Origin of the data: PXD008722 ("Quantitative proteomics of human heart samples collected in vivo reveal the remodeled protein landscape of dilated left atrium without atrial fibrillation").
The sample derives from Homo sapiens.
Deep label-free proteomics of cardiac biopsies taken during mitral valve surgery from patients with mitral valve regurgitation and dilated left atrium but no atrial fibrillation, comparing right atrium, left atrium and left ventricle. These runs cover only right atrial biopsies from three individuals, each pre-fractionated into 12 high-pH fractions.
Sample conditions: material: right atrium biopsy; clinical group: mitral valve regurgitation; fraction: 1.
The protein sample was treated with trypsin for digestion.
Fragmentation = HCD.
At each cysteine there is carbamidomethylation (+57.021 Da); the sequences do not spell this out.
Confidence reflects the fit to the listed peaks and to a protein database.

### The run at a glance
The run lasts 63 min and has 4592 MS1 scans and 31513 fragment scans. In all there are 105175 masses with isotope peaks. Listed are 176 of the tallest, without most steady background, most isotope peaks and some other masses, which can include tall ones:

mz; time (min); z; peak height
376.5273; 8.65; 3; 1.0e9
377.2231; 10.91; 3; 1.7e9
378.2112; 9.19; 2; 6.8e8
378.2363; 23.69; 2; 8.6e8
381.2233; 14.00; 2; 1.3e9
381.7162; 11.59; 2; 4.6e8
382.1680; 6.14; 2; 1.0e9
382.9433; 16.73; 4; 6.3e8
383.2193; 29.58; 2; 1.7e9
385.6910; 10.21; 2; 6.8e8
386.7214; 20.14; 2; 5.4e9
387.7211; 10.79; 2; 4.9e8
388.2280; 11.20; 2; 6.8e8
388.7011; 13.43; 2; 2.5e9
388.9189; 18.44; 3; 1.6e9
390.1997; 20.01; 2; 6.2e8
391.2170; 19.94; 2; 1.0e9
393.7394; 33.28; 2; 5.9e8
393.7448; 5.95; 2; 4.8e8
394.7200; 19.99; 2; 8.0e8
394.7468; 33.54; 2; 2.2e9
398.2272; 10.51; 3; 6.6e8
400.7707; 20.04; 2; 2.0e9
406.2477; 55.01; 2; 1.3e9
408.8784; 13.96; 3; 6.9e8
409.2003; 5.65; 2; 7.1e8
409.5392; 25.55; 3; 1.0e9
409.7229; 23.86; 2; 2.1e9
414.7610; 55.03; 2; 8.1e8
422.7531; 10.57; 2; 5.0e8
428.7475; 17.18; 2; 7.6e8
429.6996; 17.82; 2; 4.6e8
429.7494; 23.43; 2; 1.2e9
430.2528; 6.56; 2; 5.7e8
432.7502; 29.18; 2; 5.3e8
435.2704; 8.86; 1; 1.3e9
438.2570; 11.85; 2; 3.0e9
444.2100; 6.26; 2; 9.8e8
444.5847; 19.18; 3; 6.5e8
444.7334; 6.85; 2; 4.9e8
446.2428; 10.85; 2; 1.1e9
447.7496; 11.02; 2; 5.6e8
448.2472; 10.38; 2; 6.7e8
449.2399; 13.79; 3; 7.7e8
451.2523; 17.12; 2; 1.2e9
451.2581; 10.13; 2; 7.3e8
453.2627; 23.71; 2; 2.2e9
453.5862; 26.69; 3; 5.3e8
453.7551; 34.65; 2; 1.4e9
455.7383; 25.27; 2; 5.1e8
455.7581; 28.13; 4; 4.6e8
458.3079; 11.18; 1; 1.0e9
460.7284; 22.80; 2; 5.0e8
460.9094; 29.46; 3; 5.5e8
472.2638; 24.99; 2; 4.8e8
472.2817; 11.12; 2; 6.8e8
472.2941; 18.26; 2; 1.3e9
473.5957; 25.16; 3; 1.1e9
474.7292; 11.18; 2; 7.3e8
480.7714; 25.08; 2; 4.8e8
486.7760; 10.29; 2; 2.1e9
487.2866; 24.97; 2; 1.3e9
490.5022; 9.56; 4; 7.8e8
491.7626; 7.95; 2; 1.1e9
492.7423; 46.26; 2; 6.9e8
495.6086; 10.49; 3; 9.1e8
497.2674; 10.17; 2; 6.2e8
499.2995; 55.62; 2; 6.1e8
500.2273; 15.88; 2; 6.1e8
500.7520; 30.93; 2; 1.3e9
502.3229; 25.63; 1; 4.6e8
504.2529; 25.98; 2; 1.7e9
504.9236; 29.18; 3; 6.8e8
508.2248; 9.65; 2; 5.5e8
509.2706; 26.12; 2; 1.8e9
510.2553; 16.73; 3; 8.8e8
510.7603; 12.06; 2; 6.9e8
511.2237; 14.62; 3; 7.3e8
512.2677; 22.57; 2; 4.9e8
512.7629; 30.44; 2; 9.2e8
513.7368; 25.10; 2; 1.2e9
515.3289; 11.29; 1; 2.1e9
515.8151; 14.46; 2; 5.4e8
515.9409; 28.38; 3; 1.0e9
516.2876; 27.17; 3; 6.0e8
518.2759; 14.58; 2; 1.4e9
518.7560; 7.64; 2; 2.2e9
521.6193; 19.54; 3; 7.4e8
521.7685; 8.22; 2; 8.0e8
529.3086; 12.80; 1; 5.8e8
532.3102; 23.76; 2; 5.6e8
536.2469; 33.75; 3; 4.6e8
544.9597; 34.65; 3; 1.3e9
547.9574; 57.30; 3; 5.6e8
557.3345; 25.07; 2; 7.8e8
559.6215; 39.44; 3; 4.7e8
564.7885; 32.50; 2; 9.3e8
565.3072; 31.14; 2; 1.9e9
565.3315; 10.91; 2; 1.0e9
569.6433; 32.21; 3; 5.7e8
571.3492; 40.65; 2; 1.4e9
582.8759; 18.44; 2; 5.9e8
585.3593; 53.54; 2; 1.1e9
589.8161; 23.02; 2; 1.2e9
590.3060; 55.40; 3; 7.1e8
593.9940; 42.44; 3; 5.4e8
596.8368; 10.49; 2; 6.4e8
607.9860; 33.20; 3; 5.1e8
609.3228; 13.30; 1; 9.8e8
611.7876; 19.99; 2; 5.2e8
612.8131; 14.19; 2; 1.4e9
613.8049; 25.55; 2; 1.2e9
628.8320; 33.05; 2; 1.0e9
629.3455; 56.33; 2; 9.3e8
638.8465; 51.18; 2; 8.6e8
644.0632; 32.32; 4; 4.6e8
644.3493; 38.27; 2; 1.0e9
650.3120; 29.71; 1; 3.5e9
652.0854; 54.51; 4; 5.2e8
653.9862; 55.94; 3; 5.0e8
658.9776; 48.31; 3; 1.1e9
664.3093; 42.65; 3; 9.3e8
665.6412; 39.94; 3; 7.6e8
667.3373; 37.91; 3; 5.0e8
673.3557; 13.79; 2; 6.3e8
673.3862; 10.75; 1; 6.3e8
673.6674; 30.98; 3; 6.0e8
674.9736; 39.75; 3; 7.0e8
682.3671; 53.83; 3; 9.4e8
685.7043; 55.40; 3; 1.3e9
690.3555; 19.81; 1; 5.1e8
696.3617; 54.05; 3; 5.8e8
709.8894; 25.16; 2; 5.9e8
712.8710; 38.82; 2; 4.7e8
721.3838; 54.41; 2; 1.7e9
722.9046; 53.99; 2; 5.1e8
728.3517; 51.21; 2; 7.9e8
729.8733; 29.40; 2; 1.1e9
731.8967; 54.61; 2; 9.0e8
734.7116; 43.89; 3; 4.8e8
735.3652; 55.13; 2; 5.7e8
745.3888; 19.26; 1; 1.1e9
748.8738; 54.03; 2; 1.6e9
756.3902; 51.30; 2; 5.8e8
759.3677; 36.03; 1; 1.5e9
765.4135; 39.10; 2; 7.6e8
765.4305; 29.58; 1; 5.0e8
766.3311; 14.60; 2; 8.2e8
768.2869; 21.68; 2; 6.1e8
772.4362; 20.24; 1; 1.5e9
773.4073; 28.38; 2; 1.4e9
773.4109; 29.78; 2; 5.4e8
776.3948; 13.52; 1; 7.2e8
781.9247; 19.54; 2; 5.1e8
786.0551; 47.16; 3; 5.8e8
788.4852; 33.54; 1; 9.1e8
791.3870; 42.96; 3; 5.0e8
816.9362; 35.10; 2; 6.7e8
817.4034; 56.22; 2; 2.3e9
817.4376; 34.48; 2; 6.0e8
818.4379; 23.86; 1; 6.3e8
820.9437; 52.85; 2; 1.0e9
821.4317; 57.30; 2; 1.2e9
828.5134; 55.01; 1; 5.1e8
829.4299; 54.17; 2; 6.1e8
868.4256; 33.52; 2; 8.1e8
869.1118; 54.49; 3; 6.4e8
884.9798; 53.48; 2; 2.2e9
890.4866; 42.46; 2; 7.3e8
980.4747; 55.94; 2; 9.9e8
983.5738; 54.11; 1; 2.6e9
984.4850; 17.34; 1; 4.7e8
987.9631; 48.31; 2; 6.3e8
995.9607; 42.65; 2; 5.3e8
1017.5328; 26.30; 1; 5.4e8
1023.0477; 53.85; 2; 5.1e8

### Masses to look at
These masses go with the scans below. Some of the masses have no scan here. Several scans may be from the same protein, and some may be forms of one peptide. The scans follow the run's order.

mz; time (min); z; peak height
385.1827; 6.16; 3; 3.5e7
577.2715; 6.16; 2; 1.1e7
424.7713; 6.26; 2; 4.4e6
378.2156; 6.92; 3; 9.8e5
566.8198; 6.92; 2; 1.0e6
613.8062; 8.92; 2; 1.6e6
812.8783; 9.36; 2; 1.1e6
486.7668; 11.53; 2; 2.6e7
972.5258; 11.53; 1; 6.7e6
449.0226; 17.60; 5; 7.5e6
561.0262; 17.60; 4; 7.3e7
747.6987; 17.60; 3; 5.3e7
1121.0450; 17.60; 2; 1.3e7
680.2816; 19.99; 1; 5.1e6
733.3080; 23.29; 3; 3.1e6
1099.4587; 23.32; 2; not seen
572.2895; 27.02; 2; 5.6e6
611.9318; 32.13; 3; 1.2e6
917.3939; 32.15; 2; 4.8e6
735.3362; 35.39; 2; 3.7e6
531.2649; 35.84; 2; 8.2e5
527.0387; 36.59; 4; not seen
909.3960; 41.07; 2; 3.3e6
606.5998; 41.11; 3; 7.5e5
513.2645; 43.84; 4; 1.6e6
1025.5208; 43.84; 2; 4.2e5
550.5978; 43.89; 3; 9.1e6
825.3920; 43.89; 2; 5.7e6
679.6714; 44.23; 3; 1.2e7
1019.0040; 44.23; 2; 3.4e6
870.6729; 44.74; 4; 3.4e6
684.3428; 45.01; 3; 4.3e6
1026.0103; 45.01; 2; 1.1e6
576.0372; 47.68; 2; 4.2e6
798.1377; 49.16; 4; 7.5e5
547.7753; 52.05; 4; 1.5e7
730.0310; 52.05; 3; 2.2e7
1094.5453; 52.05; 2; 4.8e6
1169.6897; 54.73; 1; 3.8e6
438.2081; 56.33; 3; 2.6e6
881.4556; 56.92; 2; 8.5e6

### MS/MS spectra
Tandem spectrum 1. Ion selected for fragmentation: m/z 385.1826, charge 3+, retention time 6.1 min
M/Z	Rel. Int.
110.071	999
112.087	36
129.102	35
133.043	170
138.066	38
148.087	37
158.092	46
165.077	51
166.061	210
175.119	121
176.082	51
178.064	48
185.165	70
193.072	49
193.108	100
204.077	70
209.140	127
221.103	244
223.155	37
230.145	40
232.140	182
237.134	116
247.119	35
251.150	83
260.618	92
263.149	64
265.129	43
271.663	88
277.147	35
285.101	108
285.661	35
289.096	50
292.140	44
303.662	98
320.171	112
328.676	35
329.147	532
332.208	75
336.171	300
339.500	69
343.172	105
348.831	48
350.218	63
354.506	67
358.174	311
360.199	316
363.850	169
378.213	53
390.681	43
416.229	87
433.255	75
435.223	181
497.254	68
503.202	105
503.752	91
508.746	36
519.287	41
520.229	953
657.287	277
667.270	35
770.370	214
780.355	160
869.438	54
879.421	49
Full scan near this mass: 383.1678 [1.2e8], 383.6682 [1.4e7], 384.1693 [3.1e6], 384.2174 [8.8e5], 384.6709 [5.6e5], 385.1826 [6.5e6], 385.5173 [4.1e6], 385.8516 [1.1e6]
Candidates:
1. M(+15.99)HVLHCQGR	very high
Explained peaks:
m/z 110.07: imm. H
m/z 520.23: y4
m/z 329.15: y5++
m/z 360.20: y3
m/z 336.17: y8+++
m/z 657.29: y5
m/z 221.10: b2-CH4SO
m/z 770.37: y6
m/z 232.14: y2
m/z 435.22: y7++
m/z 133.04: imm. C(cam)
m/z 363.85: parent-CH4SO+++
m/z 209.14: HV-CO internal
m/z 175.12: y1
m/z 237.13: HV internal
m/z 320.17: b3-CH4SO
m/z 285.10: b2
m/z 503.20: y4-NH3
m/z 343.17: y3-NH3
m/z 260.62: y4++
m/z 503.75: y8++
m/z 251.15: LH internal
m/z 433.26: b4-CH4SO
m/z 497.25: b4
m/z 350.22: HVL internal
m/z 869.44: y7
m/z 289.10: CQ internal
m/z 158.09: y1-NH3
m/z 223.16: LH-CO internal
m/z 112.09: imm. R-NH3

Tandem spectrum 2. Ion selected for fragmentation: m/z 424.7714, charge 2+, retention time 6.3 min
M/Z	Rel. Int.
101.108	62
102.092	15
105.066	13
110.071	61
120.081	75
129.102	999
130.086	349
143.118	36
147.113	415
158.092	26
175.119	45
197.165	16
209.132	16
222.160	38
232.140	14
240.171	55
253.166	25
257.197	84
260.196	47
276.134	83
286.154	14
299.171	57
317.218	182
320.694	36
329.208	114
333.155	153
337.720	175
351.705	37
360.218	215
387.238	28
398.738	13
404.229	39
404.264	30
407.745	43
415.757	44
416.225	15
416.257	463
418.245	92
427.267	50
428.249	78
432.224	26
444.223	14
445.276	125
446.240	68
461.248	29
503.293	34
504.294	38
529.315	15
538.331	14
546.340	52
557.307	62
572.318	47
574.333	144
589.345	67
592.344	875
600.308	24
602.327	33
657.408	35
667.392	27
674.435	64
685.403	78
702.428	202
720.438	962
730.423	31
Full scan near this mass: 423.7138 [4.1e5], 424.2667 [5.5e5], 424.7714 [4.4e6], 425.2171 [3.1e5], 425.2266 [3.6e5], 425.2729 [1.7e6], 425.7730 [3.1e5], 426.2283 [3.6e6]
Candidates:
1. KKFQGIK	very high
Explained peaks:
m/z 129.10: y1-H2O
m/z 720.44: y6
m/z 592.34: y5
m/z 416.26: parent-NH3++
m/z 147.11: y1
m/z 130.09: y1-NH3
m/z 702.43: b6
m/z 317.22: y3
m/z 333.16: FQG internal
m/z 445.28: y4
m/z 257.20: b2
m/z 276.13: FQ internal
m/z 428.25: y4-NH3
m/z 685.40: b6-NH3
m/z 120.08: imm. F
m/z 446.24: FQGI internal
m/z 589.35: b5
m/z 674.44: a6
m/z 101.11: a1
m/z 299.17: QGI internal
m/z 240.17: b2-NH3
m/z 427.27: y4-H2O
m/z 260.20: y2
m/z 572.32: b5-NH3
m/z 404.23: KFQ internal
m/z 404.26: b3
m/z 461.25: KFQG internal
m/z 387.24: b3-NH3

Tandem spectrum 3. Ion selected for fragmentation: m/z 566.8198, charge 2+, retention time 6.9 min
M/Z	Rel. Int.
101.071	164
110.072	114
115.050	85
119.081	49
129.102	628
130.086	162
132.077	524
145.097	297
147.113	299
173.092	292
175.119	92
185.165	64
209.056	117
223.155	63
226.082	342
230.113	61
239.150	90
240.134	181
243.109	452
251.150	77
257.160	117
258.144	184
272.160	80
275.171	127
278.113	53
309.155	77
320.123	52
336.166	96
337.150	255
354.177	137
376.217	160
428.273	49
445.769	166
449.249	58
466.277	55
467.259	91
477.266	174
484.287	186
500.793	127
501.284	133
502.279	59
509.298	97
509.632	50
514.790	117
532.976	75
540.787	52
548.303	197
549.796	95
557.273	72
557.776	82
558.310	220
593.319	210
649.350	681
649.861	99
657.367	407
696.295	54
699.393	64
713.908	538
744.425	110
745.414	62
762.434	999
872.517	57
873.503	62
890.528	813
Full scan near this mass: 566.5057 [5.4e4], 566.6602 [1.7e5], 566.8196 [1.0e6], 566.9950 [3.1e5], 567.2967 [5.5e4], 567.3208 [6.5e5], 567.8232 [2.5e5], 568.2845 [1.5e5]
Candidates:
1. NQKLTATTQK	very high
Explained peaks:
m/z 762.43: y7
m/z 890.53: y8
m/z 649.35: y6
m/z 129.10: y1-H2O
m/z 243.11: b2
m/z 226.08: b2-NH3
m/z 147.11: y1
m/z 145.10: TA-CO internal
m/z 173.09: TA internal
m/z 558.31: parent-NH3++
m/z 548.30: y5
m/z 484.29: b4
m/z 258.14: y2-NH3
m/z 477.27: y4
m/z 445.77: y8++
m/z 101.07: imm. Q
m/z 130.09: y1-NH3
m/z 376.22: y3
m/z 354.18: b3-NH3
m/z 501.28: y9-NH3++
m/z 500.79: y9-H2O++
m/z 275.17: y2
m/z 257.16: y2-H2O
m/z 744.43: y7-H2O
m/z 467.26: b4-NH3
m/z 745.41: y7-NH3
m/z 873.50: y8-NH3
m/z 230.11: TQ internal
m/z 872.52: y8-H2O
m/z 466.28: b4-H2O

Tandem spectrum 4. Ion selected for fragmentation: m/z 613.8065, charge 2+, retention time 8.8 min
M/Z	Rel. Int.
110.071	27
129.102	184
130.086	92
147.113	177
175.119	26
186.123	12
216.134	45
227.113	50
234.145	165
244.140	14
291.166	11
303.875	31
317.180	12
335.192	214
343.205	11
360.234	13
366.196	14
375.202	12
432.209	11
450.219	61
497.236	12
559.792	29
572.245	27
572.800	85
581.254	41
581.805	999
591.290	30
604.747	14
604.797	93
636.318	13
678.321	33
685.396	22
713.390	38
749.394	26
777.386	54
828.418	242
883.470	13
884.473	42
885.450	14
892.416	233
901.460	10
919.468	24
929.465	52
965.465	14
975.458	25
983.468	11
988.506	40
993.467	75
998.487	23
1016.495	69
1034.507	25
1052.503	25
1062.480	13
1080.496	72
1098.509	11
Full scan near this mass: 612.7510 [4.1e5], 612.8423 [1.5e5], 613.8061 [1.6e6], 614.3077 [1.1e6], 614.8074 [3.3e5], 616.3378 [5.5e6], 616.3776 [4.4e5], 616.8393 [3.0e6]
Candidates:
1. SRVTM(+15.99)SVDTSK	very high
Explained peaks:
m/z 581.81: parent-CH4SO++
m/z 828.42: b8-CH4SO
m/z 892.42: b8
m/z 335.19: y3
m/z 129.10: y1-H2O
m/z 147.11: y1
m/z 234.15: y2
m/z 604.80: parent-H2O++
m/z 130.09: y1-NH3
m/z 993.47: b9
m/z 1080.50: b10
m/z 1016.50: b10-CH4SO
m/z 450.22: y4
m/z 777.39: b7
m/z 929.47: b9-CH4SO
m/z 227.11: b2-NH3
m/z 216.13: y2-H2O
m/z 713.39: b7-CH4SO
m/z 678.32: b6
m/z 591.29: b5
m/z 749.39: a7
m/z 1052.50: a10
m/z 975.46: b9-H2O
m/z 919.47: y9-CH4SO
m/z 244.14: b2
m/z 965.47: y9-H2O
m/z 1062.48: b10-H2O
m/z 636.32: y6
m/z 317.18: y3-H2O
m/z 497.24: b9++
m/z 432.21: y4-H2O
m/z 343.21: b3
m/z 983.47: y9

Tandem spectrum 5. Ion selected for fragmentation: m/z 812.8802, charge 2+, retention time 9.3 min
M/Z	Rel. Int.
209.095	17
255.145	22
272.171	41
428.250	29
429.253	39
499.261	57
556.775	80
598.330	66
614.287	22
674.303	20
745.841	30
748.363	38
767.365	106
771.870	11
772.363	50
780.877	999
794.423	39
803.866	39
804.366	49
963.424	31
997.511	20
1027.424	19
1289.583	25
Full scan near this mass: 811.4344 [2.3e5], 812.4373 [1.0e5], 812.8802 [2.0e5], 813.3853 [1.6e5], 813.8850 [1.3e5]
Candidates:
1. M(+15.99)LHDN(+0.98)RNEPTQPR	moderate
Explained peaks:
m/z 780.88: parent-CH4SO++
m/z 556.78: y9++
m/z 598.33: y5
m/z 499.26: y8++
m/z 804.37: parent-NH3++
m/z 272.17: y2
m/z 803.87: parent-H2O++
m/z 963.42: b8-CH4SO
m/z 1289.58: b11-CH4SO
m/z 255.15: y2-NH3
m/z 614.29: y10++
m/z 674.30: y11-NH3++
m/z 997.51: y8
m/z 1027.42: b8

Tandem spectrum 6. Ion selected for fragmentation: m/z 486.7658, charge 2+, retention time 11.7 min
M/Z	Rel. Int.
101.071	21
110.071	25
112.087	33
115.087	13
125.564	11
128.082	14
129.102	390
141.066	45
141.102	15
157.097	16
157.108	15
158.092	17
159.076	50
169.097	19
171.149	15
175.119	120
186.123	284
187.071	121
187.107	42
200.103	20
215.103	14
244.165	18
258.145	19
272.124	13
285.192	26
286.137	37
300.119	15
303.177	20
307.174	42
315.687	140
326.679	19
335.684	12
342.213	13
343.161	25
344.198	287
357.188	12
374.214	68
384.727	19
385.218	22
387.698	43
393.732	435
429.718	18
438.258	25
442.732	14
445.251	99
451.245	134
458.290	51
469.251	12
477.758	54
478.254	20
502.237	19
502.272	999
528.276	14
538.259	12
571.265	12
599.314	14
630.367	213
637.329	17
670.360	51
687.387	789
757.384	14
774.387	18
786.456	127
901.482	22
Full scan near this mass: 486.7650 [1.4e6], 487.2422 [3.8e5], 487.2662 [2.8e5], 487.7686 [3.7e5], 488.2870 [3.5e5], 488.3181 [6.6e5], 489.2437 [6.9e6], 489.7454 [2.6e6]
Candidates:
1. ADVGKGAAQR	very high
Explained peaks:
m/z 502.27: y5
m/z 687.39: y7
m/z 393.73: y8++
m/z 129.10: VG-CO internal
m/z 344.20: y7++
m/z 186.12: GK internal
m/z 630.37: y6
m/z 315.69: y6++
m/z 451.25: y9++
m/z 786.46: y8
m/z 187.07: b2
m/z 175.12: y1
m/z 445.25: y4
m/z 374.21: y3
m/z 477.76: parent-H2O++
m/z 159.08: a2
m/z 307.17: y6-NH3++
m/z 187.11: DV-CO internal
m/z 286.14: b3
m/z 112.09: imm. R-NH3
m/z 285.19: VGK internal
m/z 343.16: b4
m/z 901.48: y9
m/z 385.22: y8-NH3++
m/z 101.07: imm. Q
m/z 303.18: y2
m/z 478.25: parent-NH3++
m/z 200.10: AQ internal
m/z 258.15: a3
m/z 158.09: y1-NH3
m/z 157.10: VG internal
m/z 157.11: y1-H2O
m/z 599.31: b7
m/z 528.28: b6
m/z 215.10: DV internal
m/z 442.73: y9-NH3++
m/z 342.21: VGKG internal
m/z 272.12: DVG internal
m/z 357.19: y3-NH3

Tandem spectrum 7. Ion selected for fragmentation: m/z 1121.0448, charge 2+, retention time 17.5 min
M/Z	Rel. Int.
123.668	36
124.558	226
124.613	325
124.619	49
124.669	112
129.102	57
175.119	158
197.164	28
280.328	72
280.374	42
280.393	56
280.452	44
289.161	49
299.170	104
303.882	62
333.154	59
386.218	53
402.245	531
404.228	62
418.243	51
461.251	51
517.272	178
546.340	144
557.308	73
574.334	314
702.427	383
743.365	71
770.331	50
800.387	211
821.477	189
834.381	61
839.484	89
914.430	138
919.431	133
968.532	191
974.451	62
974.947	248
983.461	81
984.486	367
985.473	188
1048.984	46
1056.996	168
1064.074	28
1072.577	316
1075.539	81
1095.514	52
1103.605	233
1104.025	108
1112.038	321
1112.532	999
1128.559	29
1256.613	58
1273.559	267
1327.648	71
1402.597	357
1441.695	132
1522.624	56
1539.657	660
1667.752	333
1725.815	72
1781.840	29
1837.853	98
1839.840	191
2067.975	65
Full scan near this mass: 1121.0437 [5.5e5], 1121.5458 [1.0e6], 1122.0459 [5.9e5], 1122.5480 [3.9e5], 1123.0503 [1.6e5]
Candidates:
1. KFQGIKHECQANGPEDLNR	very high
Explained peaks:
m/z 1112.53: parent-NH3++
m/z 1539.66: y13
m/z 402.25: y3
m/z 702.43: b6
m/z 1402.60: y12
m/z 1667.75: y14
m/z 1112.04: parent-H2O++
m/z 574.33: b5
m/z 1273.56: y11
m/z 974.95: y17-NH3++
m/z 800.39: y7
m/z 968.53: b8
m/z 1839.84: b16
m/z 821.48: b7-H2O
m/z 985.47: y9
m/z 517.27: y4
m/z 1057.00: y18++
m/z 175.12: y1
m/z 546.34: a5
m/z 914.43: y8
m/z 919.43: y16++
m/z 1441.70: b12
m/z 299.17: QGI internal
m/z 1837.85: y16
m/z 839.48: b7
m/z 983.46: y17++
m/z 557.31: b5-NH3
m/z 743.37: y6
m/z 1327.65: b11
m/z 974.45: y17-H2O++
m/z 404.23: b3
m/z 834.38: y14++
m/z 333.15: FQG internal
m/z 1256.61: b10
m/z 1522.62: y13-NH3
m/z 386.22: b3-H2O
m/z 1095.51: y10-H2O
m/z 461.25: b4
m/z 770.33: y13++
m/z 289.16: y2
m/z 1128.56: b9

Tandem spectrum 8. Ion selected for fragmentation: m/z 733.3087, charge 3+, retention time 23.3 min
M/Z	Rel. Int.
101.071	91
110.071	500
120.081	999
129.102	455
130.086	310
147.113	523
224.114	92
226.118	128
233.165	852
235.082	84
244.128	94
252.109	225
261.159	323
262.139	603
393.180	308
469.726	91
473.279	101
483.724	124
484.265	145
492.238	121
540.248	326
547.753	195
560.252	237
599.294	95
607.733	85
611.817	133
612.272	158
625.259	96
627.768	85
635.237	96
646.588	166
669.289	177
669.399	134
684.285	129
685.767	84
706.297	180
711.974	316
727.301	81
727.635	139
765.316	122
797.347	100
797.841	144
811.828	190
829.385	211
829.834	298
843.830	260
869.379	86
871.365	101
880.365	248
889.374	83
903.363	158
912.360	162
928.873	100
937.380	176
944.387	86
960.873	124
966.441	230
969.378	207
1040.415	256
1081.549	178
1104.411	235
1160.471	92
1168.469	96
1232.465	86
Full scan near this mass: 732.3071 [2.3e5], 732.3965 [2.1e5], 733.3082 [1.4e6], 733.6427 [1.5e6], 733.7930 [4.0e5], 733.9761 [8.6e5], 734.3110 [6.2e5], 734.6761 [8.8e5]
Candidates:
1. FLNHSTEHQCM(+15.99)QEFMDK	very high
Explained peaks:
m/z 120.08: imm. F
m/z 233.17: a2
m/z 262.14: y2
m/z 147.11: y1
m/z 110.07: imm. H
m/z 129.10: y1-H2O
m/z 540.25: y4
m/z 261.16: b2
m/z 711.97: parent-CH4SO+++
m/z 130.09: y1-NH3
m/z 393.18: y3
m/z 829.83: b13++
m/z 843.83: y13++
m/z 1040.42: y8-CH4SO
m/z 880.37: y14-CH4SO++
m/z 1104.41: y8
m/z 966.44: b8
m/z 252.11: NH internal
m/z 829.39: b7
m/z 969.38: y15++
m/z 547.75: b9++
m/z 811.83: y13-CH4SO++
m/z 669.29: y5
m/z 937.38: y15-CH4SO++
m/z 646.59: y15+++
m/z 912.36: y14++
m/z 903.36: b14++
m/z 727.64: parent-NH3+++
m/z 684.29: y16+++
m/z 483.72: b8++
m/z 960.87: y15-NH3++
m/z 765.32: b12++
m/z 797.35: y6
m/z 1168.47: y9-CH4SO
m/z 599.29: b5
m/z 244.13: y2-H2O
m/z 224.11: NH-CO internal
m/z 101.07: imm. Q
m/z 1232.47: y9
m/z 944.39: y7
m/z 607.73: y9-H2O++
m/z 627.77: b10++
m/z 727.30: parent-H2O+++

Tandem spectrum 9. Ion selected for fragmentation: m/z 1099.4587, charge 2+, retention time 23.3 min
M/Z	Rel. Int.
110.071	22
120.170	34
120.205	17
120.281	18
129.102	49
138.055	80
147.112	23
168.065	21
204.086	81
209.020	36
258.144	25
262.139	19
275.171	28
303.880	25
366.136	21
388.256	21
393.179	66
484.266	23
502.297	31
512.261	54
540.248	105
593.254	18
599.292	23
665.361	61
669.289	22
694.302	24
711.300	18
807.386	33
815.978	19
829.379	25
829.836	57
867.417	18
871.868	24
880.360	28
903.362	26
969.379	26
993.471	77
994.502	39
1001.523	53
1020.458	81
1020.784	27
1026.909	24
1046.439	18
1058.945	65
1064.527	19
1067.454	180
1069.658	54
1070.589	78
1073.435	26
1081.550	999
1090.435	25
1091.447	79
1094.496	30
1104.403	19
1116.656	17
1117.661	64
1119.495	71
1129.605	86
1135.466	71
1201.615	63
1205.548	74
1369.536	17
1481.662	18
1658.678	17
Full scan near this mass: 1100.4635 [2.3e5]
Same neutral mass as scan 8, in a different charge state and at about the same time. Recurring here: scan 8's b14++, y1, y2, y3, y4, y5, y8 and y15++.
Candidates:
1. FLNHSTEHQCM(+15.99)QEFMDK	very high
Explained peaks:
m/z 1067.45: parent-CH4SO++
m/z 540.25: y4
m/z 393.18: y3
m/z 829.84: b13++
m/z 512.26: b4
m/z 129.10: y1-H2O
m/z 1094.50: b9
m/z 969.38: y15++
m/z 903.36: b14++
m/z 829.38: b7
m/z 484.27: a4
m/z 147.11: y1
m/z 599.29: b5
m/z 110.07: imm. H
m/z 669.29: y5
m/z 1104.40: y8
m/z 262.14: y2
m/z 1658.68: b13
m/z 1369.54: y10

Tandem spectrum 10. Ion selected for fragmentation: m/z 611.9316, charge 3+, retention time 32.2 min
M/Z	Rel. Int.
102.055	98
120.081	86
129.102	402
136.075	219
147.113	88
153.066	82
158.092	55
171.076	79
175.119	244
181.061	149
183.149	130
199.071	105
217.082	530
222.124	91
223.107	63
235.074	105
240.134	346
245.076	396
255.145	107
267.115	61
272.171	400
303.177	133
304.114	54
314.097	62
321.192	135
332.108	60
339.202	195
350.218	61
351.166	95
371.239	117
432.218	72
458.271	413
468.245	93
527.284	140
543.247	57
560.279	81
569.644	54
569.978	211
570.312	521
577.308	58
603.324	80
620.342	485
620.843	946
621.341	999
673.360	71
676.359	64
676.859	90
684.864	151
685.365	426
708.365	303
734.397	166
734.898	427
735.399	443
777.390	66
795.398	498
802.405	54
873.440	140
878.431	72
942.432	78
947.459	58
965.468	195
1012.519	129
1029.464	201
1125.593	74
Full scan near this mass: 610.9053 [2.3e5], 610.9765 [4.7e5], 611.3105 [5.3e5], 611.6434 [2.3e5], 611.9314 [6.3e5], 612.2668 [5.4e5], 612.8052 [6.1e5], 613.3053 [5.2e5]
Candidates:
1. DESTDSGLSM(+15.99)SSYSVPR	very high
Explained peaks:
m/z 217.08: a2
m/z 795.40: y7
m/z 458.27: y4
m/z 272.17: y2
m/z 245.08: b2
m/z 708.37: y6
m/z 175.12: y1
m/z 136.08: imm. Y
m/z 1029.46: y9
m/z 965.47: y9-CH4SO
m/z 371.24: y3
m/z 255.15: y2-NH3
m/z 102.06: imm. E
m/z 603.32: y5-H2O
m/z 942.43: y8
m/z 878.43: y8-CH4SO
m/z 777.39: y7-H2O
m/z 314.10: b3-H2O
m/z 332.11: b3
m/z 158.09: y1-NH3
m/z 304.11: a3

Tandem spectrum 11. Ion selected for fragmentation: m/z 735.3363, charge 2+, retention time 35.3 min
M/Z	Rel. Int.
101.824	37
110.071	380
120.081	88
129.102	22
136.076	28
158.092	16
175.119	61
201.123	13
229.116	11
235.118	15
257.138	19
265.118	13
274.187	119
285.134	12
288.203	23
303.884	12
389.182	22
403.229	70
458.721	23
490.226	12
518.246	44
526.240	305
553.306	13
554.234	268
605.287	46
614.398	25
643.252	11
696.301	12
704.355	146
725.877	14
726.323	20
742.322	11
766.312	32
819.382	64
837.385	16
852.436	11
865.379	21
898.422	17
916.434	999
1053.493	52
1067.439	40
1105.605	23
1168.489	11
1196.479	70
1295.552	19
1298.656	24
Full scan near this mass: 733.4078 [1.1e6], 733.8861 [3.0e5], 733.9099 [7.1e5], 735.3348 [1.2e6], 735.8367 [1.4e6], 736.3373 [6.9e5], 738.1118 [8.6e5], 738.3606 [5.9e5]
Candidates:
1. (-17.03)-QASFHPDVSDEVR	very high
Explained peaks:
m/z 916.43: y8
m/z 110.07: imm. H
m/z 526.24: a5
m/z 554.23: b5
m/z 704.36: y6
m/z 274.19: y2
m/z 120.08: imm. F
m/z 1196.48: b11
m/z 403.23: y3
m/z 819.38: y7
m/z 175.12: y1
m/z 1053.49: y9
m/z 605.29: y5
m/z 518.25: y9-H2O++
m/z 1067.44: b10
m/z 766.31: b7
m/z 458.72: y8++
m/z 865.38: b8
m/z 726.32: parent-H2O++
m/z 257.14: FH-CO internal
m/z 1295.55: b12
m/z 898.42: y8-H2O
m/z 158.09: y1-NH3
m/z 837.39: a8
m/z 235.12: HP internal
m/z 201.12: EV-CO internal
m/z 285.13: FH internal
m/z 229.12: EV internal
m/z 1168.49: a11
m/z 643.25: PDVSDE internal

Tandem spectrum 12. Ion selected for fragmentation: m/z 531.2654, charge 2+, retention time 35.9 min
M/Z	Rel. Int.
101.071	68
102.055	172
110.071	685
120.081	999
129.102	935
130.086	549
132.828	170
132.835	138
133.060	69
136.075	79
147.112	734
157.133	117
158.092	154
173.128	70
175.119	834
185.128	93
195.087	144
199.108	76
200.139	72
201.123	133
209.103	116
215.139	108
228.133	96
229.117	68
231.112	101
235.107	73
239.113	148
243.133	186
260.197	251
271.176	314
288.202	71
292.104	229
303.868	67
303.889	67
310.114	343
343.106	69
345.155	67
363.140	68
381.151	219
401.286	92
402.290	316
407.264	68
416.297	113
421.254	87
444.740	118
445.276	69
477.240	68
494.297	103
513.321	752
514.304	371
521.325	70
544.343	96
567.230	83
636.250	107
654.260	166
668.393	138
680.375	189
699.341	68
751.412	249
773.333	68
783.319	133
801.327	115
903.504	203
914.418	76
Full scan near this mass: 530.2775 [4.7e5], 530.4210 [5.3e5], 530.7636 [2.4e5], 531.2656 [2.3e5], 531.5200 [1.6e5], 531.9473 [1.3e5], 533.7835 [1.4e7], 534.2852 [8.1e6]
Candidates:
1. GDHAWSFLK picked at isotope +1	very high
Explained peaks:
m/z 120.08: imm. F
m/z 129.10: y1-H2O
m/z 147.11: y1
m/z 110.07: imm. H
m/z 130.09: y1-NH3
m/z 310.11: b3
m/z 260.20: y2
m/z 751.41: y6
m/z 292.10: b3-H2O
m/z 381.15: b4
m/z 680.38: y5
m/z 654.26: b6
m/z 783.32: b7-H2O
m/z 444.74: y7++
m/z 209.10: HA internal
m/z 801.33: b7
m/z 636.25: b6-H2O
m/z 494.30: y4
m/z 567.23: b5
m/z 914.42: b8
m/z 235.11: SF internal
m/z 773.33: a7
m/z 407.26: y3
m/z 363.14: b4-H2O
m/z 345.16: AWS internal

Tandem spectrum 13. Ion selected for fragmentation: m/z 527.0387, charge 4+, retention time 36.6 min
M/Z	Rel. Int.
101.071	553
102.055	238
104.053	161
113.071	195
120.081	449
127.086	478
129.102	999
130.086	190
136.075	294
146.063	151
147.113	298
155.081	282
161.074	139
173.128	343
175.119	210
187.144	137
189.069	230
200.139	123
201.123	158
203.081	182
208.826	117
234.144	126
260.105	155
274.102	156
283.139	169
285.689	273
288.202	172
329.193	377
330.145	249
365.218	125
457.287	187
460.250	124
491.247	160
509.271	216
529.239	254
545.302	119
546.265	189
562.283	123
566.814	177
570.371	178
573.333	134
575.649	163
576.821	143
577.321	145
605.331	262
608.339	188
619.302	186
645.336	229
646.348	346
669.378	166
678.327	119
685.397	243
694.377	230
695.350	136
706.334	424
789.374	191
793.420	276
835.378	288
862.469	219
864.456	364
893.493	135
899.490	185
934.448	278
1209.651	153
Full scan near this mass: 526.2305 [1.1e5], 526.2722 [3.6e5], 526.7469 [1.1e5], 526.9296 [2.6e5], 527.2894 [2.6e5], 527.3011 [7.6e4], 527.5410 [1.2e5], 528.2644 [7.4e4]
Candidates:
1. GPQVSGELKGPGVDVN(+0.98)LKGPR	very high
Explained peaks:
m/z 101.07: imm. Q
m/z 127.09: a2
m/z 329.19: y3
m/z 155.08: b2
m/z 285.69: y5++
m/z 605.33: y12++
m/z 685.40: y6
m/z 102.06: imm. E
m/z 862.47: y17++
m/z 175.12: y1
m/z 608.34: y18+++
m/z 457.29: y4
m/z 899.49: y8
m/z 570.37: y5
m/z 283.14: b3
m/z 669.38: y13++
m/z 274.10: SGE internal
m/z 1209.65: y12
m/z 577.32: y11++ isotope
m/z 576.82: y11++

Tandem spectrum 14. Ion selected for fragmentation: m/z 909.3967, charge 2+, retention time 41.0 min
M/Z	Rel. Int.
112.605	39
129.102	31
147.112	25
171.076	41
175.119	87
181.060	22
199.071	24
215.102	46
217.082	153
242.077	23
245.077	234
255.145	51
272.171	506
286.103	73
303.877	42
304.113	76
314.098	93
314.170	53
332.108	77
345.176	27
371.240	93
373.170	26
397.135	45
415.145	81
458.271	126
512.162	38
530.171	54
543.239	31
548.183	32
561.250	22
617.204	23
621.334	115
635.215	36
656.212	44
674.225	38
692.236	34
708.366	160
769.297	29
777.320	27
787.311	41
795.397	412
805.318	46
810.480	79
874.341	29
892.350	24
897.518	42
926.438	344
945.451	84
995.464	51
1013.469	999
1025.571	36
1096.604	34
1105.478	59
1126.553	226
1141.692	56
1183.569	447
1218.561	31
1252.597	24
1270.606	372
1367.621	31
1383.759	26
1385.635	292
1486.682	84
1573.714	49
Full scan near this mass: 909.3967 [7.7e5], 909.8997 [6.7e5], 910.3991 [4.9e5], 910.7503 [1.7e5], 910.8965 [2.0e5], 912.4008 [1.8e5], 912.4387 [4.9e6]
Relative to scan 10, the neutral mass is about 15.99 Da lighter. Shared peaks include that scan's b2, b3, y1, y2, y3, y4, y6 and y7. Shifted by that mass: scan 10's y8 to 926.44, y9 to 1013.47.
Candidates:
1. DESTDSGLSMSSYSVPR	very high
Explained peaks:
m/z 1013.47: y9
m/z 272.17: y2
m/z 1183.57: y11
m/z 795.40: y7
m/z 1270.61: y12
m/z 926.44: y8
m/z 1385.64: y13
m/z 245.08: b2
m/z 1126.55: y10
m/z 708.37: y6
m/z 217.08: a2
m/z 458.27: y4
m/z 621.33: y5
m/z 314.10: b3-H2O
m/z 371.24: y3
m/z 175.12: y1
m/z 1486.68: y14
m/z 415.15: b4-H2O
m/z 332.11: b3
m/z 304.11: a3
m/z 530.17: b5-H2O
m/z 995.46: y9-H2O
m/z 255.15: y2-NH3
m/z 1573.71: y15
m/z 805.32: b8
m/z 787.31: b8-H2O
m/z 674.23: b7-H2O
m/z 635.22: b6
m/z 692.24: b7
m/z 548.18: b5
m/z 1367.62: y13-H2O
m/z 874.34: b9-H2O
m/z 777.32: a8
m/z 345.18: SGLS internal
m/z 373.17: DSGL internal
m/z 1252.60: y12-H2O
m/z 892.35: b9
m/z 617.20: b6-H2O

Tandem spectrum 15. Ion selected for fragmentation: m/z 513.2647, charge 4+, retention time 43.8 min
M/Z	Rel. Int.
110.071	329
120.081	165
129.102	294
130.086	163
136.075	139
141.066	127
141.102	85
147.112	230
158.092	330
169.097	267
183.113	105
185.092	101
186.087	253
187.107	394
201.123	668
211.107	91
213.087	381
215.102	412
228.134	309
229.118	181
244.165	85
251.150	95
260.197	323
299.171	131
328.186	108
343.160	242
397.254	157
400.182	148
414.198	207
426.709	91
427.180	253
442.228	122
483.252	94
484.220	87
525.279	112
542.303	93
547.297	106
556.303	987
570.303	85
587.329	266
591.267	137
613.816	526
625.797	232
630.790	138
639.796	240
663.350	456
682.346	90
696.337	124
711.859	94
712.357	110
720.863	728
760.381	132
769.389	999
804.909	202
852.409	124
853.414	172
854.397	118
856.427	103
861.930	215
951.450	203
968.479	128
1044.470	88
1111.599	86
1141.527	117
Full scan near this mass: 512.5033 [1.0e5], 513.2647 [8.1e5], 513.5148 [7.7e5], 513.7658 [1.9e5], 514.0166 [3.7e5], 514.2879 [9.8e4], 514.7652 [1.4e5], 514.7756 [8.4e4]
Candidates:
1. VDINAPDVDVRGPDW(+3.99)HLK	high
Explained peaks:
m/z 769.39: y13++
m/z 556.30: y9++
m/z 720.86: y12++
m/z 201.12: DI-CO internal
m/z 613.82: y10++
m/z 663.35: y11++
m/z 215.10: b2
m/z 187.11: a2
m/z 213.09: PD internal
m/z 158.09: NA-CO internal
m/z 110.07: imm. H
m/z 260.20: y2
m/z 228.13: IN internal
m/z 129.10: y1-H2O
m/z 169.10: AP internal
m/z 587.33: y4
m/z 427.18: PDVD internal
m/z 186.09: NA internal
m/z 343.16: DIN internal
m/z 147.11: y1
m/z 861.93: y15++
m/z 414.20: DINA internal
m/z 804.91: y14++
m/z 229.12: DI internal
m/z 853.41: y15-NH3++
m/z 130.09: y1-NH3
m/z 397.25: y3
m/z 760.38: y13-H2O++
m/z 299.17: INA internal
m/z 442.23: b4
m/z 712.36: y12-NH3++
m/z 328.19: b3
m/z 547.30: y9-H2O++
m/z 856.43: y7
m/z 185.09: PD-CO internal
m/z 251.15: HL internal
m/z 711.86: y12-H2O++
m/z 682.35: PDVDVR internal
m/z 1111.60: y9
m/z 141.10: AP-CO internal
m/z 570.30: y4-NH3

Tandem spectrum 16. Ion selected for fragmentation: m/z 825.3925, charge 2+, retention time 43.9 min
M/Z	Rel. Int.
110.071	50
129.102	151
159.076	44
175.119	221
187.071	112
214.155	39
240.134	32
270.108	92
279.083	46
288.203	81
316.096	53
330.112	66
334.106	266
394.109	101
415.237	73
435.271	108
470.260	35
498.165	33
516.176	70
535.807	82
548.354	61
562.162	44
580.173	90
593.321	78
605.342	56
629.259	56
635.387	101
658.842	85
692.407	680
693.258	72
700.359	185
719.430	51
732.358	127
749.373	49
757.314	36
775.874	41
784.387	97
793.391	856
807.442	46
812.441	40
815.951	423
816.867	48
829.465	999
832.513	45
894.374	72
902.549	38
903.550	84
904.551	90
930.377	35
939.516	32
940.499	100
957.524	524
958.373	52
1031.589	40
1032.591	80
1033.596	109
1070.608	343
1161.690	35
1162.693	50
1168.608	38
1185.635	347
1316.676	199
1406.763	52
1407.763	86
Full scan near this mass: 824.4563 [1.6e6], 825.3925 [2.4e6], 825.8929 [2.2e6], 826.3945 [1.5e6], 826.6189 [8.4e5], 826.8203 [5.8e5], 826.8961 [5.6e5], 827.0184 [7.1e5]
Candidates:
1. GEM(+15.99)MDLQHGSLFLR	very high
Explained peaks:
m/z 829.47: y7
m/z 793.39: parent-CH4SO++
m/z 692.41: y6
m/z 957.52: y8
m/z 1185.64: y10
m/z 1070.61: y9
m/z 334.11: b3
m/z 175.12: y1
m/z 1316.68: y11
m/z 700.36: y12-CH4SO++
m/z 732.36: y12++
m/z 187.07: b2
m/z 435.27: y3
m/z 635.39: y5
m/z 394.11: M(+15.99)MD internal
m/z 940.50: y8-NH3
m/z 270.11: b3-CH4SO
m/z 580.17: b5
m/z 658.84: y11++
m/z 535.81: y9++
m/z 288.20: y2
m/z 593.32: y10++
m/z 415.24: y7++
m/z 693.26: b6
m/z 894.37: b8-CH4SO
m/z 516.18: b5-CH4SO
m/z 548.35: y4
m/z 629.26: b6-CH4SO
m/z 316.10: b3-H2O
m/z 958.37: b8
m/z 110.07: imm. H
m/z 279.08: M(+15.99)M internal
m/z 562.16: b5-H2O
m/z 159.08: a2
m/z 812.44: y7-NH3
m/z 1168.61: y10-NH3
m/z 757.31: b7-CH4SO
m/z 470.26: y8-H2O++
m/z 930.38: a8
m/z 939.52: y8-H2O

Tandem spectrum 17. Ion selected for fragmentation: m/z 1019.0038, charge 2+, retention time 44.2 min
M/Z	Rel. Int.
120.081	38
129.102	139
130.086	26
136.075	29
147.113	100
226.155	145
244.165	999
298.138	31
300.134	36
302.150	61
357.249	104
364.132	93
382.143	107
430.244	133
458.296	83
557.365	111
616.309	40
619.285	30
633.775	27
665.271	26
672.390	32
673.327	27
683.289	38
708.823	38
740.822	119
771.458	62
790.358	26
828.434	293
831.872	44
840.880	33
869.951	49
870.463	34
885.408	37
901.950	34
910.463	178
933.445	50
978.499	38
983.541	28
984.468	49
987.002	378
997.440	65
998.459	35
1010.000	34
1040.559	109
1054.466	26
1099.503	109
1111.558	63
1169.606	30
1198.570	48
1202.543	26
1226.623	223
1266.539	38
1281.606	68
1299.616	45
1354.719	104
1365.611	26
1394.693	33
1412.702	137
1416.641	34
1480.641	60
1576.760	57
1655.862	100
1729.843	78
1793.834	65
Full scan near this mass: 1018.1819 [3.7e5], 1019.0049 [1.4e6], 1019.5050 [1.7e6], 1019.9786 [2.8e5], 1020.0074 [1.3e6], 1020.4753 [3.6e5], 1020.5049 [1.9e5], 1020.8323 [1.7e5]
Candidates:
1. FSM(+15.99)PGFKGEGPDVDVTLPK	very high
Explained peaks:
m/z 244.17: y2
m/z 987.00: parent-CH4SO++
m/z 828.43: y16++
m/z 1226.62: y12
m/z 226.16: y2-H2O
m/z 129.10: y1-H2O
m/z 430.24: PGFK internal
m/z 740.82: b14++
m/z 557.37: y5
m/z 1040.56: y10
m/z 382.14: b3
m/z 357.25: y3
m/z 1354.72: y13
m/z 1655.86: y16
m/z 147.11: y1
m/z 364.13: b3-H2O
m/z 458.30: y4
m/z 1729.84: b17-CH4SO
m/z 997.44: b9
m/z 1793.83: b17
m/z 771.46: y7
m/z 302.15: PGF internal
m/z 1480.64: b14
m/z 933.45: b9-CH4SO
m/z 869.95: y17-CH4SO++
m/z 831.87: b16-H2O++
m/z 616.31: PGFKGE internal
m/z 683.29: b6
m/z 120.08: imm. F
m/z 1266.54: b12
m/z 1416.64: b14-CH4SO
m/z 901.95: y17++
m/z 1010.00: parent-H2O++
m/z 840.88: b16++
m/z 672.39: y6
m/z 1169.61: y11
m/z 619.29: b6-CH4SO
m/z 983.54: y9
m/z 633.78: b12++
m/z 1202.54: b12-CH4SO
m/z 130.09: y1-NH3
m/z 1054.47: b10
m/z 665.27: b6-H2O
m/z 790.36: b15++
m/z 1365.61: b13

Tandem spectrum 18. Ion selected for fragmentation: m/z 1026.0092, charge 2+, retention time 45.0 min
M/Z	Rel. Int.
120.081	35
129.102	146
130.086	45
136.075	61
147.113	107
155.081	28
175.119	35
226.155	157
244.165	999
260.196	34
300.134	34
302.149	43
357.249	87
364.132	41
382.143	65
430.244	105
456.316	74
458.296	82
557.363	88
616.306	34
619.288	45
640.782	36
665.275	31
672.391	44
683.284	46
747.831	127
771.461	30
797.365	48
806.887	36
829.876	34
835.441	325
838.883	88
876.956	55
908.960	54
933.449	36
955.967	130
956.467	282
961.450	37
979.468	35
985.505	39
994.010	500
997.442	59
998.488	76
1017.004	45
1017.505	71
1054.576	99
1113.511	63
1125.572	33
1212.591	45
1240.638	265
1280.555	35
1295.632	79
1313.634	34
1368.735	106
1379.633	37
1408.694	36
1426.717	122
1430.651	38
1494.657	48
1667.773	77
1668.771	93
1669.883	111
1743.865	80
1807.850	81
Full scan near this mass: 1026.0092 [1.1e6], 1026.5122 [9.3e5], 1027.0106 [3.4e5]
Candidates:
1. FSM(+15.99)PGFKGEGPEVDVTLPK	very high
Explained peaks:
m/z 244.17: y2
m/z 994.01: parent-CH4SO++
m/z 835.44: y16++
m/z 1240.64: y12
m/z 226.16: y2-H2O
m/z 129.10: y1-H2O
m/z 747.83: b14++
m/z 1669.88: y16
m/z 147.11: y1
m/z 1368.74: y13
m/z 430.24: PGFK internal
m/z 1054.58: y10
m/z 557.36: y5
m/z 838.88: b16-H2O++
m/z 357.25: y3
m/z 458.30: y4
m/z 1807.85: b17
m/z 1743.87: b17-CH4SO
m/z 1017.51: parent-NH3++
m/z 382.14: b3
m/z 997.44: b9
m/z 876.96: y17-CH4SO++
m/z 908.96: y17++
m/z 1494.66: b14
m/z 797.37: b15++
m/z 683.28: b6
m/z 1017.00: parent-H2O++
m/z 130.09: y1-NH3
m/z 619.29: b6-CH4SO
m/z 672.39: y6
m/z 302.15: PGF internal
m/z 364.13: b3-H2O
m/z 1430.65: b14-CH4SO
m/z 1379.63: b13
m/z 640.78: b12++
m/z 933.45: b9-CH4SO
m/z 1280.56: b12
m/z 120.08: imm. F
m/z 616.31: PGFKGE internal
m/z 665.28: b6-H2O
m/z 771.46: y7
m/z 155.08: PG internal

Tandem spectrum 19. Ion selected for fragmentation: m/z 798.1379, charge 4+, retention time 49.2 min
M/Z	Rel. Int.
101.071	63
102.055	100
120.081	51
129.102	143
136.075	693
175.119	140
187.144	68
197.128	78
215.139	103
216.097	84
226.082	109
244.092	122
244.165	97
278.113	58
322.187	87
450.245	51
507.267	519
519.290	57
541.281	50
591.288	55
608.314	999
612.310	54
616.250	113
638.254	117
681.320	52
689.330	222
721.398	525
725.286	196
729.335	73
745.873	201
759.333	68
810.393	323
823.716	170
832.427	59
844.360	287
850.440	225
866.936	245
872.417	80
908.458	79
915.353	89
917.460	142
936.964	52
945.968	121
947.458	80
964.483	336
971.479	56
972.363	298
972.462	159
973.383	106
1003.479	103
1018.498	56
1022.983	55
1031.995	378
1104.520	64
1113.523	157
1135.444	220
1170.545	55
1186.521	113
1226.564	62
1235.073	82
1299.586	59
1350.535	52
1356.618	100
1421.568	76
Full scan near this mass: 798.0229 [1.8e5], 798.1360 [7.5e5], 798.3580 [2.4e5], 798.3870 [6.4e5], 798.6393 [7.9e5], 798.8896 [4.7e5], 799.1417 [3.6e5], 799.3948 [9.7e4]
Candidates:
1. RPSCDIDKPPPNIELTGN(+0.98)GYNELTGQFR	very high
Explained peaks:
m/z 608.31: y5
m/z 136.08: imm. Y
m/z 721.40: y6
m/z 507.27: y4
m/z 1032.00: b19++
m/z 964.48: y8
m/z 810.39: b14++
m/z 844.36: b7
m/z 866.94: b15++
m/z 850.44: y7
m/z 689.33: b12++
m/z 745.87: b13++
m/z 823.72: b22+++
m/z 972.46: b8
m/z 1113.52: b20++
m/z 917.46: b16++
m/z 175.12: y1
m/z 244.09: NE internal
m/z 945.97: b17++
m/z 616.25: b5
m/z 226.08: NE-H2O internal
m/z 1003.48: b18++
m/z 215.14: LT internal
m/z 102.06: imm. E
m/z 1356.62: y12
m/z 322.19: y2
m/z 216.10: NE-CO internal
m/z 1235.07: b22++
m/z 947.46: y8-NH3
m/z 908.46: b16-H2O++
m/z 197.13: LT-H2O internal
m/z 729.34: b6
m/z 187.14: LT-CO internal
m/z 1104.52: b20-H2O++
m/z 101.07: imm. Q
m/z 1226.56: b22-NH3++
m/z 832.43: y7-H2O
m/z 1299.59: y11
m/z 278.11: YN internal
m/z 519.29: PPPNI internal
m/z 1170.55: b21++
m/z 1022.98: b19-H2O++
m/z 591.29: y5-NH3
m/z 936.96: b17-H2O++
m/z 450.25: y3
m/z 120.08: imm. F

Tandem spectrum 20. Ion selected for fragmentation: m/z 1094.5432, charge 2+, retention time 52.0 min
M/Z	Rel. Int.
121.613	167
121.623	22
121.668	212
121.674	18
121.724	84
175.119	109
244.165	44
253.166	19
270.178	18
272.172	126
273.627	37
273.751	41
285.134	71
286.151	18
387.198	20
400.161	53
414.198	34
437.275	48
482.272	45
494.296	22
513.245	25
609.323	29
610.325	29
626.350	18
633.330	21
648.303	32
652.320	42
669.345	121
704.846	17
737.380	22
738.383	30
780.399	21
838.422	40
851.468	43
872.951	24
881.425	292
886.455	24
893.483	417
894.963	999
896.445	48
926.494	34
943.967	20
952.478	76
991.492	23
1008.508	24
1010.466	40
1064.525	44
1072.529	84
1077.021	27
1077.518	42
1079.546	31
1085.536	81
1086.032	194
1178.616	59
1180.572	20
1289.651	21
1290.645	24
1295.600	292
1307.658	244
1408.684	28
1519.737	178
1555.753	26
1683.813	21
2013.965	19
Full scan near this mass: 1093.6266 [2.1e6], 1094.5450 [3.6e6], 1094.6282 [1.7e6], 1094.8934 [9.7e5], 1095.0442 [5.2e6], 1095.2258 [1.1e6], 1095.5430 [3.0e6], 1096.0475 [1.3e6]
Candidates:
1. FHDLRPDEVADLFQTTQR	very high
Explained peaks:
m/z 894.96: y15++
m/z 893.48: y7
m/z 881.43: b7
m/z 1295.60: b11
m/z 1307.66: y11
m/z 1086.03: parent-NH3++
m/z 1519.74: y13
m/z 669.35: b5
m/z 175.12: y1
m/z 1085.54: parent-H2O++
m/z 952.48: y16++
m/z 285.13: b2
m/z 1178.62: y10
m/z 400.16: b3
m/z 482.27: DLRP internal
m/z 652.32: b5-NH3
m/z 1010.47: b8
m/z 838.42: y14++
m/z 648.30: b11++
m/z 1079.55: y9
m/z 1408.68: b12
m/z 1555.75: b13
m/z 513.25: b4
m/z 886.46: y15-NH3++
m/z 1008.51: y8
m/z 1290.65: y11-H2O isotope
m/z 991.49: y8-NH3
m/z 1289.65: y11-H2O
m/z 780.40: y6
m/z 1683.81: b14
m/z 633.33: y5
m/z 1180.57: b10
m/z 387.20: y3-NH3
m/z 943.97: y16-NH3++
m/z 2013.97: b17
m/z 286.15: y2-NH3
m/z 704.85: b12++

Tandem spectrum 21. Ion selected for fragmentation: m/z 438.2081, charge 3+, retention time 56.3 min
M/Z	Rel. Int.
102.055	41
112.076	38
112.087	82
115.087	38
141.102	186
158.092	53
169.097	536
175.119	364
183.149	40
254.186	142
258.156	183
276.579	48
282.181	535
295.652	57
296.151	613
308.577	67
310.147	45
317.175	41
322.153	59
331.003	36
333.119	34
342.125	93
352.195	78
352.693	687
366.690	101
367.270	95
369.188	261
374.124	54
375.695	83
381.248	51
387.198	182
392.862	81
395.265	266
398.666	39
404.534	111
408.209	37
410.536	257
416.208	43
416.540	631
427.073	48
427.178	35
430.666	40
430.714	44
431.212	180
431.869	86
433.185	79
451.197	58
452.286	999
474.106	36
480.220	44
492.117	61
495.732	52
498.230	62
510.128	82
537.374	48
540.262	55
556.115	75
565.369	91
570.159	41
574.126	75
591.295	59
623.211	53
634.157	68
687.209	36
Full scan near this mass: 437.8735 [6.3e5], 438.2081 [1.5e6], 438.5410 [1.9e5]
Candidates: no peptide assigned

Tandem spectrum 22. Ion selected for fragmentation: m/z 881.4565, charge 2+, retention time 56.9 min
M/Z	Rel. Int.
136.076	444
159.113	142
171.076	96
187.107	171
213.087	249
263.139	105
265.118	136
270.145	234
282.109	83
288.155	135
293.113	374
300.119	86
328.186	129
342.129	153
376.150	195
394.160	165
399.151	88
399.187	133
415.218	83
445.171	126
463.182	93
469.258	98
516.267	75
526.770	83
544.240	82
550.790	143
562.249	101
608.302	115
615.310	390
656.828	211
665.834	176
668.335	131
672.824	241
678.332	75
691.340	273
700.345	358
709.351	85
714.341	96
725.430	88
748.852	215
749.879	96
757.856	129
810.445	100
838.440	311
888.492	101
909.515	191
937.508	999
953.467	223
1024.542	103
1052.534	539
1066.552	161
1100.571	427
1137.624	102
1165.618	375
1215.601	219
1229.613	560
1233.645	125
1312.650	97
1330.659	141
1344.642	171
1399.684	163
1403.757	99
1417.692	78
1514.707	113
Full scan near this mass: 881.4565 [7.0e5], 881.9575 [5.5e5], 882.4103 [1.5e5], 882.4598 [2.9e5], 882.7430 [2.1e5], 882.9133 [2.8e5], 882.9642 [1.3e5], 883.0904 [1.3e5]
Candidates: no peptide assigned

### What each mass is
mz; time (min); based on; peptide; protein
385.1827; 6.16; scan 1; M(+15.99)HVLHCQGR; C7
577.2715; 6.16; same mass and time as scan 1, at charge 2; M(+15.99)HVLHCQGR; C7
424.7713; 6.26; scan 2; KKFQGIK; DSTN
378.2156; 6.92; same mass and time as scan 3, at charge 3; NQKLTATTQK; TPR
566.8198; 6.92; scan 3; NQKLTATTQK; TPR
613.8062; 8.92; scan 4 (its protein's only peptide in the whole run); SRVTM(+15.99)SVDTSK; IGHV4-28 (rests on one peptide)
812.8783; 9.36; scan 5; M(+15.99)LHDN(+0.98)RNEPTQPR (uncertain); PDLIM3 (or a close relative), if the peptide is right
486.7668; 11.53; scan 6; ADVGKGAAQR; SLC25A4
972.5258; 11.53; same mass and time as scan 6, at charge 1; ADVGKGAAQR; SLC25A4
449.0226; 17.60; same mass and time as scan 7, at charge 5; KFQGIKHECQANGPEDLNR; DSTN
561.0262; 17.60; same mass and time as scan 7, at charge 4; KFQGIKHECQANGPEDLNR; DSTN
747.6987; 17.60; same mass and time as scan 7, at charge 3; KFQGIKHECQANGPEDLNR; DSTN
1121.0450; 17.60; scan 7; KFQGIKHECQANGPEDLNR; DSTN
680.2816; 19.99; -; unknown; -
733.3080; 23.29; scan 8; FLNHSTEHQCM(+15.99)QEFMDK; HNMT
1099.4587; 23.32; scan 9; FLNHSTEHQCM(+15.99)QEFMDK; HNMT
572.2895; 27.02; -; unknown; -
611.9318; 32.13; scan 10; DESTDSGLSM(+15.99)SSYSVPR; YAP1
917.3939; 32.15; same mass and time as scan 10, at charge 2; DESTDSGLSM(+15.99)SSYSVPR; YAP1
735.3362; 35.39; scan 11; (-17.03)-QASFHPDVSDEVR; TLN2
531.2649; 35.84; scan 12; GDHAWSFLK picked at isotope +1; SLC25A4
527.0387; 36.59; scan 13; GPQVSGELKGPGVDVN(+0.98)LKGPR; AHNAK
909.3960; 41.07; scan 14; DESTDSGLSMSSYSVPR; YAP1
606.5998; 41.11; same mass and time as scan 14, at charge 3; DESTDSGLSMSSYSVPR; YAP1
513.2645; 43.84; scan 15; VDINAPDVDVRGPDW(+3.99)HLK; AHNAK
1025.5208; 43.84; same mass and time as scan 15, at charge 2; VDINAPDVDVRGPDW(+3.99)HLK; AHNAK
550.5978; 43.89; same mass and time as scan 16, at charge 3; GEM(+15.99)MDLQHGSLFLR; LDHA
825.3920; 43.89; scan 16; GEM(+15.99)MDLQHGSLFLR; LDHA
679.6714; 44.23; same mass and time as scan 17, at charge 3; FSM(+15.99)PGFKGEGPDVDVTLPK; AHNAK
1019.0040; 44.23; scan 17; FSM(+15.99)PGFKGEGPDVDVTLPK; AHNAK
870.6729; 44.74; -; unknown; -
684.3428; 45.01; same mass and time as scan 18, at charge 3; FSM(+15.99)PGFKGEGPEVDVTLPK; AHNAK
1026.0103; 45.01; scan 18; FSM(+15.99)PGFKGEGPEVDVTLPK; AHNAK
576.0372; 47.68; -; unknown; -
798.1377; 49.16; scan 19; RPSCDIDKPPPNIELTGN(+0.98)GYNELTGQFR; C7
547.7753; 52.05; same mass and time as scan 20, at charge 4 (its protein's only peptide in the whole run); FHDLRPDEVADLFQTTQR; FHIT (rests on one peptide)
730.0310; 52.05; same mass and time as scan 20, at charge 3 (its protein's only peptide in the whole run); FHDLRPDEVADLFQTTQR; FHIT (rests on one peptide)
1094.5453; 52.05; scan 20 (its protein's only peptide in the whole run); FHDLRPDEVADLFQTTQR; FHIT (rests on one peptide)
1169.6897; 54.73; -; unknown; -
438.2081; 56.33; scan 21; unknown; -
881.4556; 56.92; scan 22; unknown; -

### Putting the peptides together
- Scans 1 and 19: 2 peptides of Complement component C7 (C7, P10643). These scans cover residues 125-152 and 745-753 of its 843 residues.
- Scans 2 and 7: 2 peptides of Destrin (DSTN, P60981). These scans cover residues 126-145 of its 165 residues.
- Scans 6 and 12: 2 peptides of ADP/ATP translocase 1 (SLC25A4, P12235). These scans cover residues 2-10 and 143-152 of its 298 residues.
- Scans 13, 15, 17 and 18: 4 peptides of Neuroblast differentiation-associated protein AHNAK (AHNAK, Q09666). These scans cover residues 3610-3628, 3914-3931, 4324-4342 and 5426-5446 of its 5890 residues.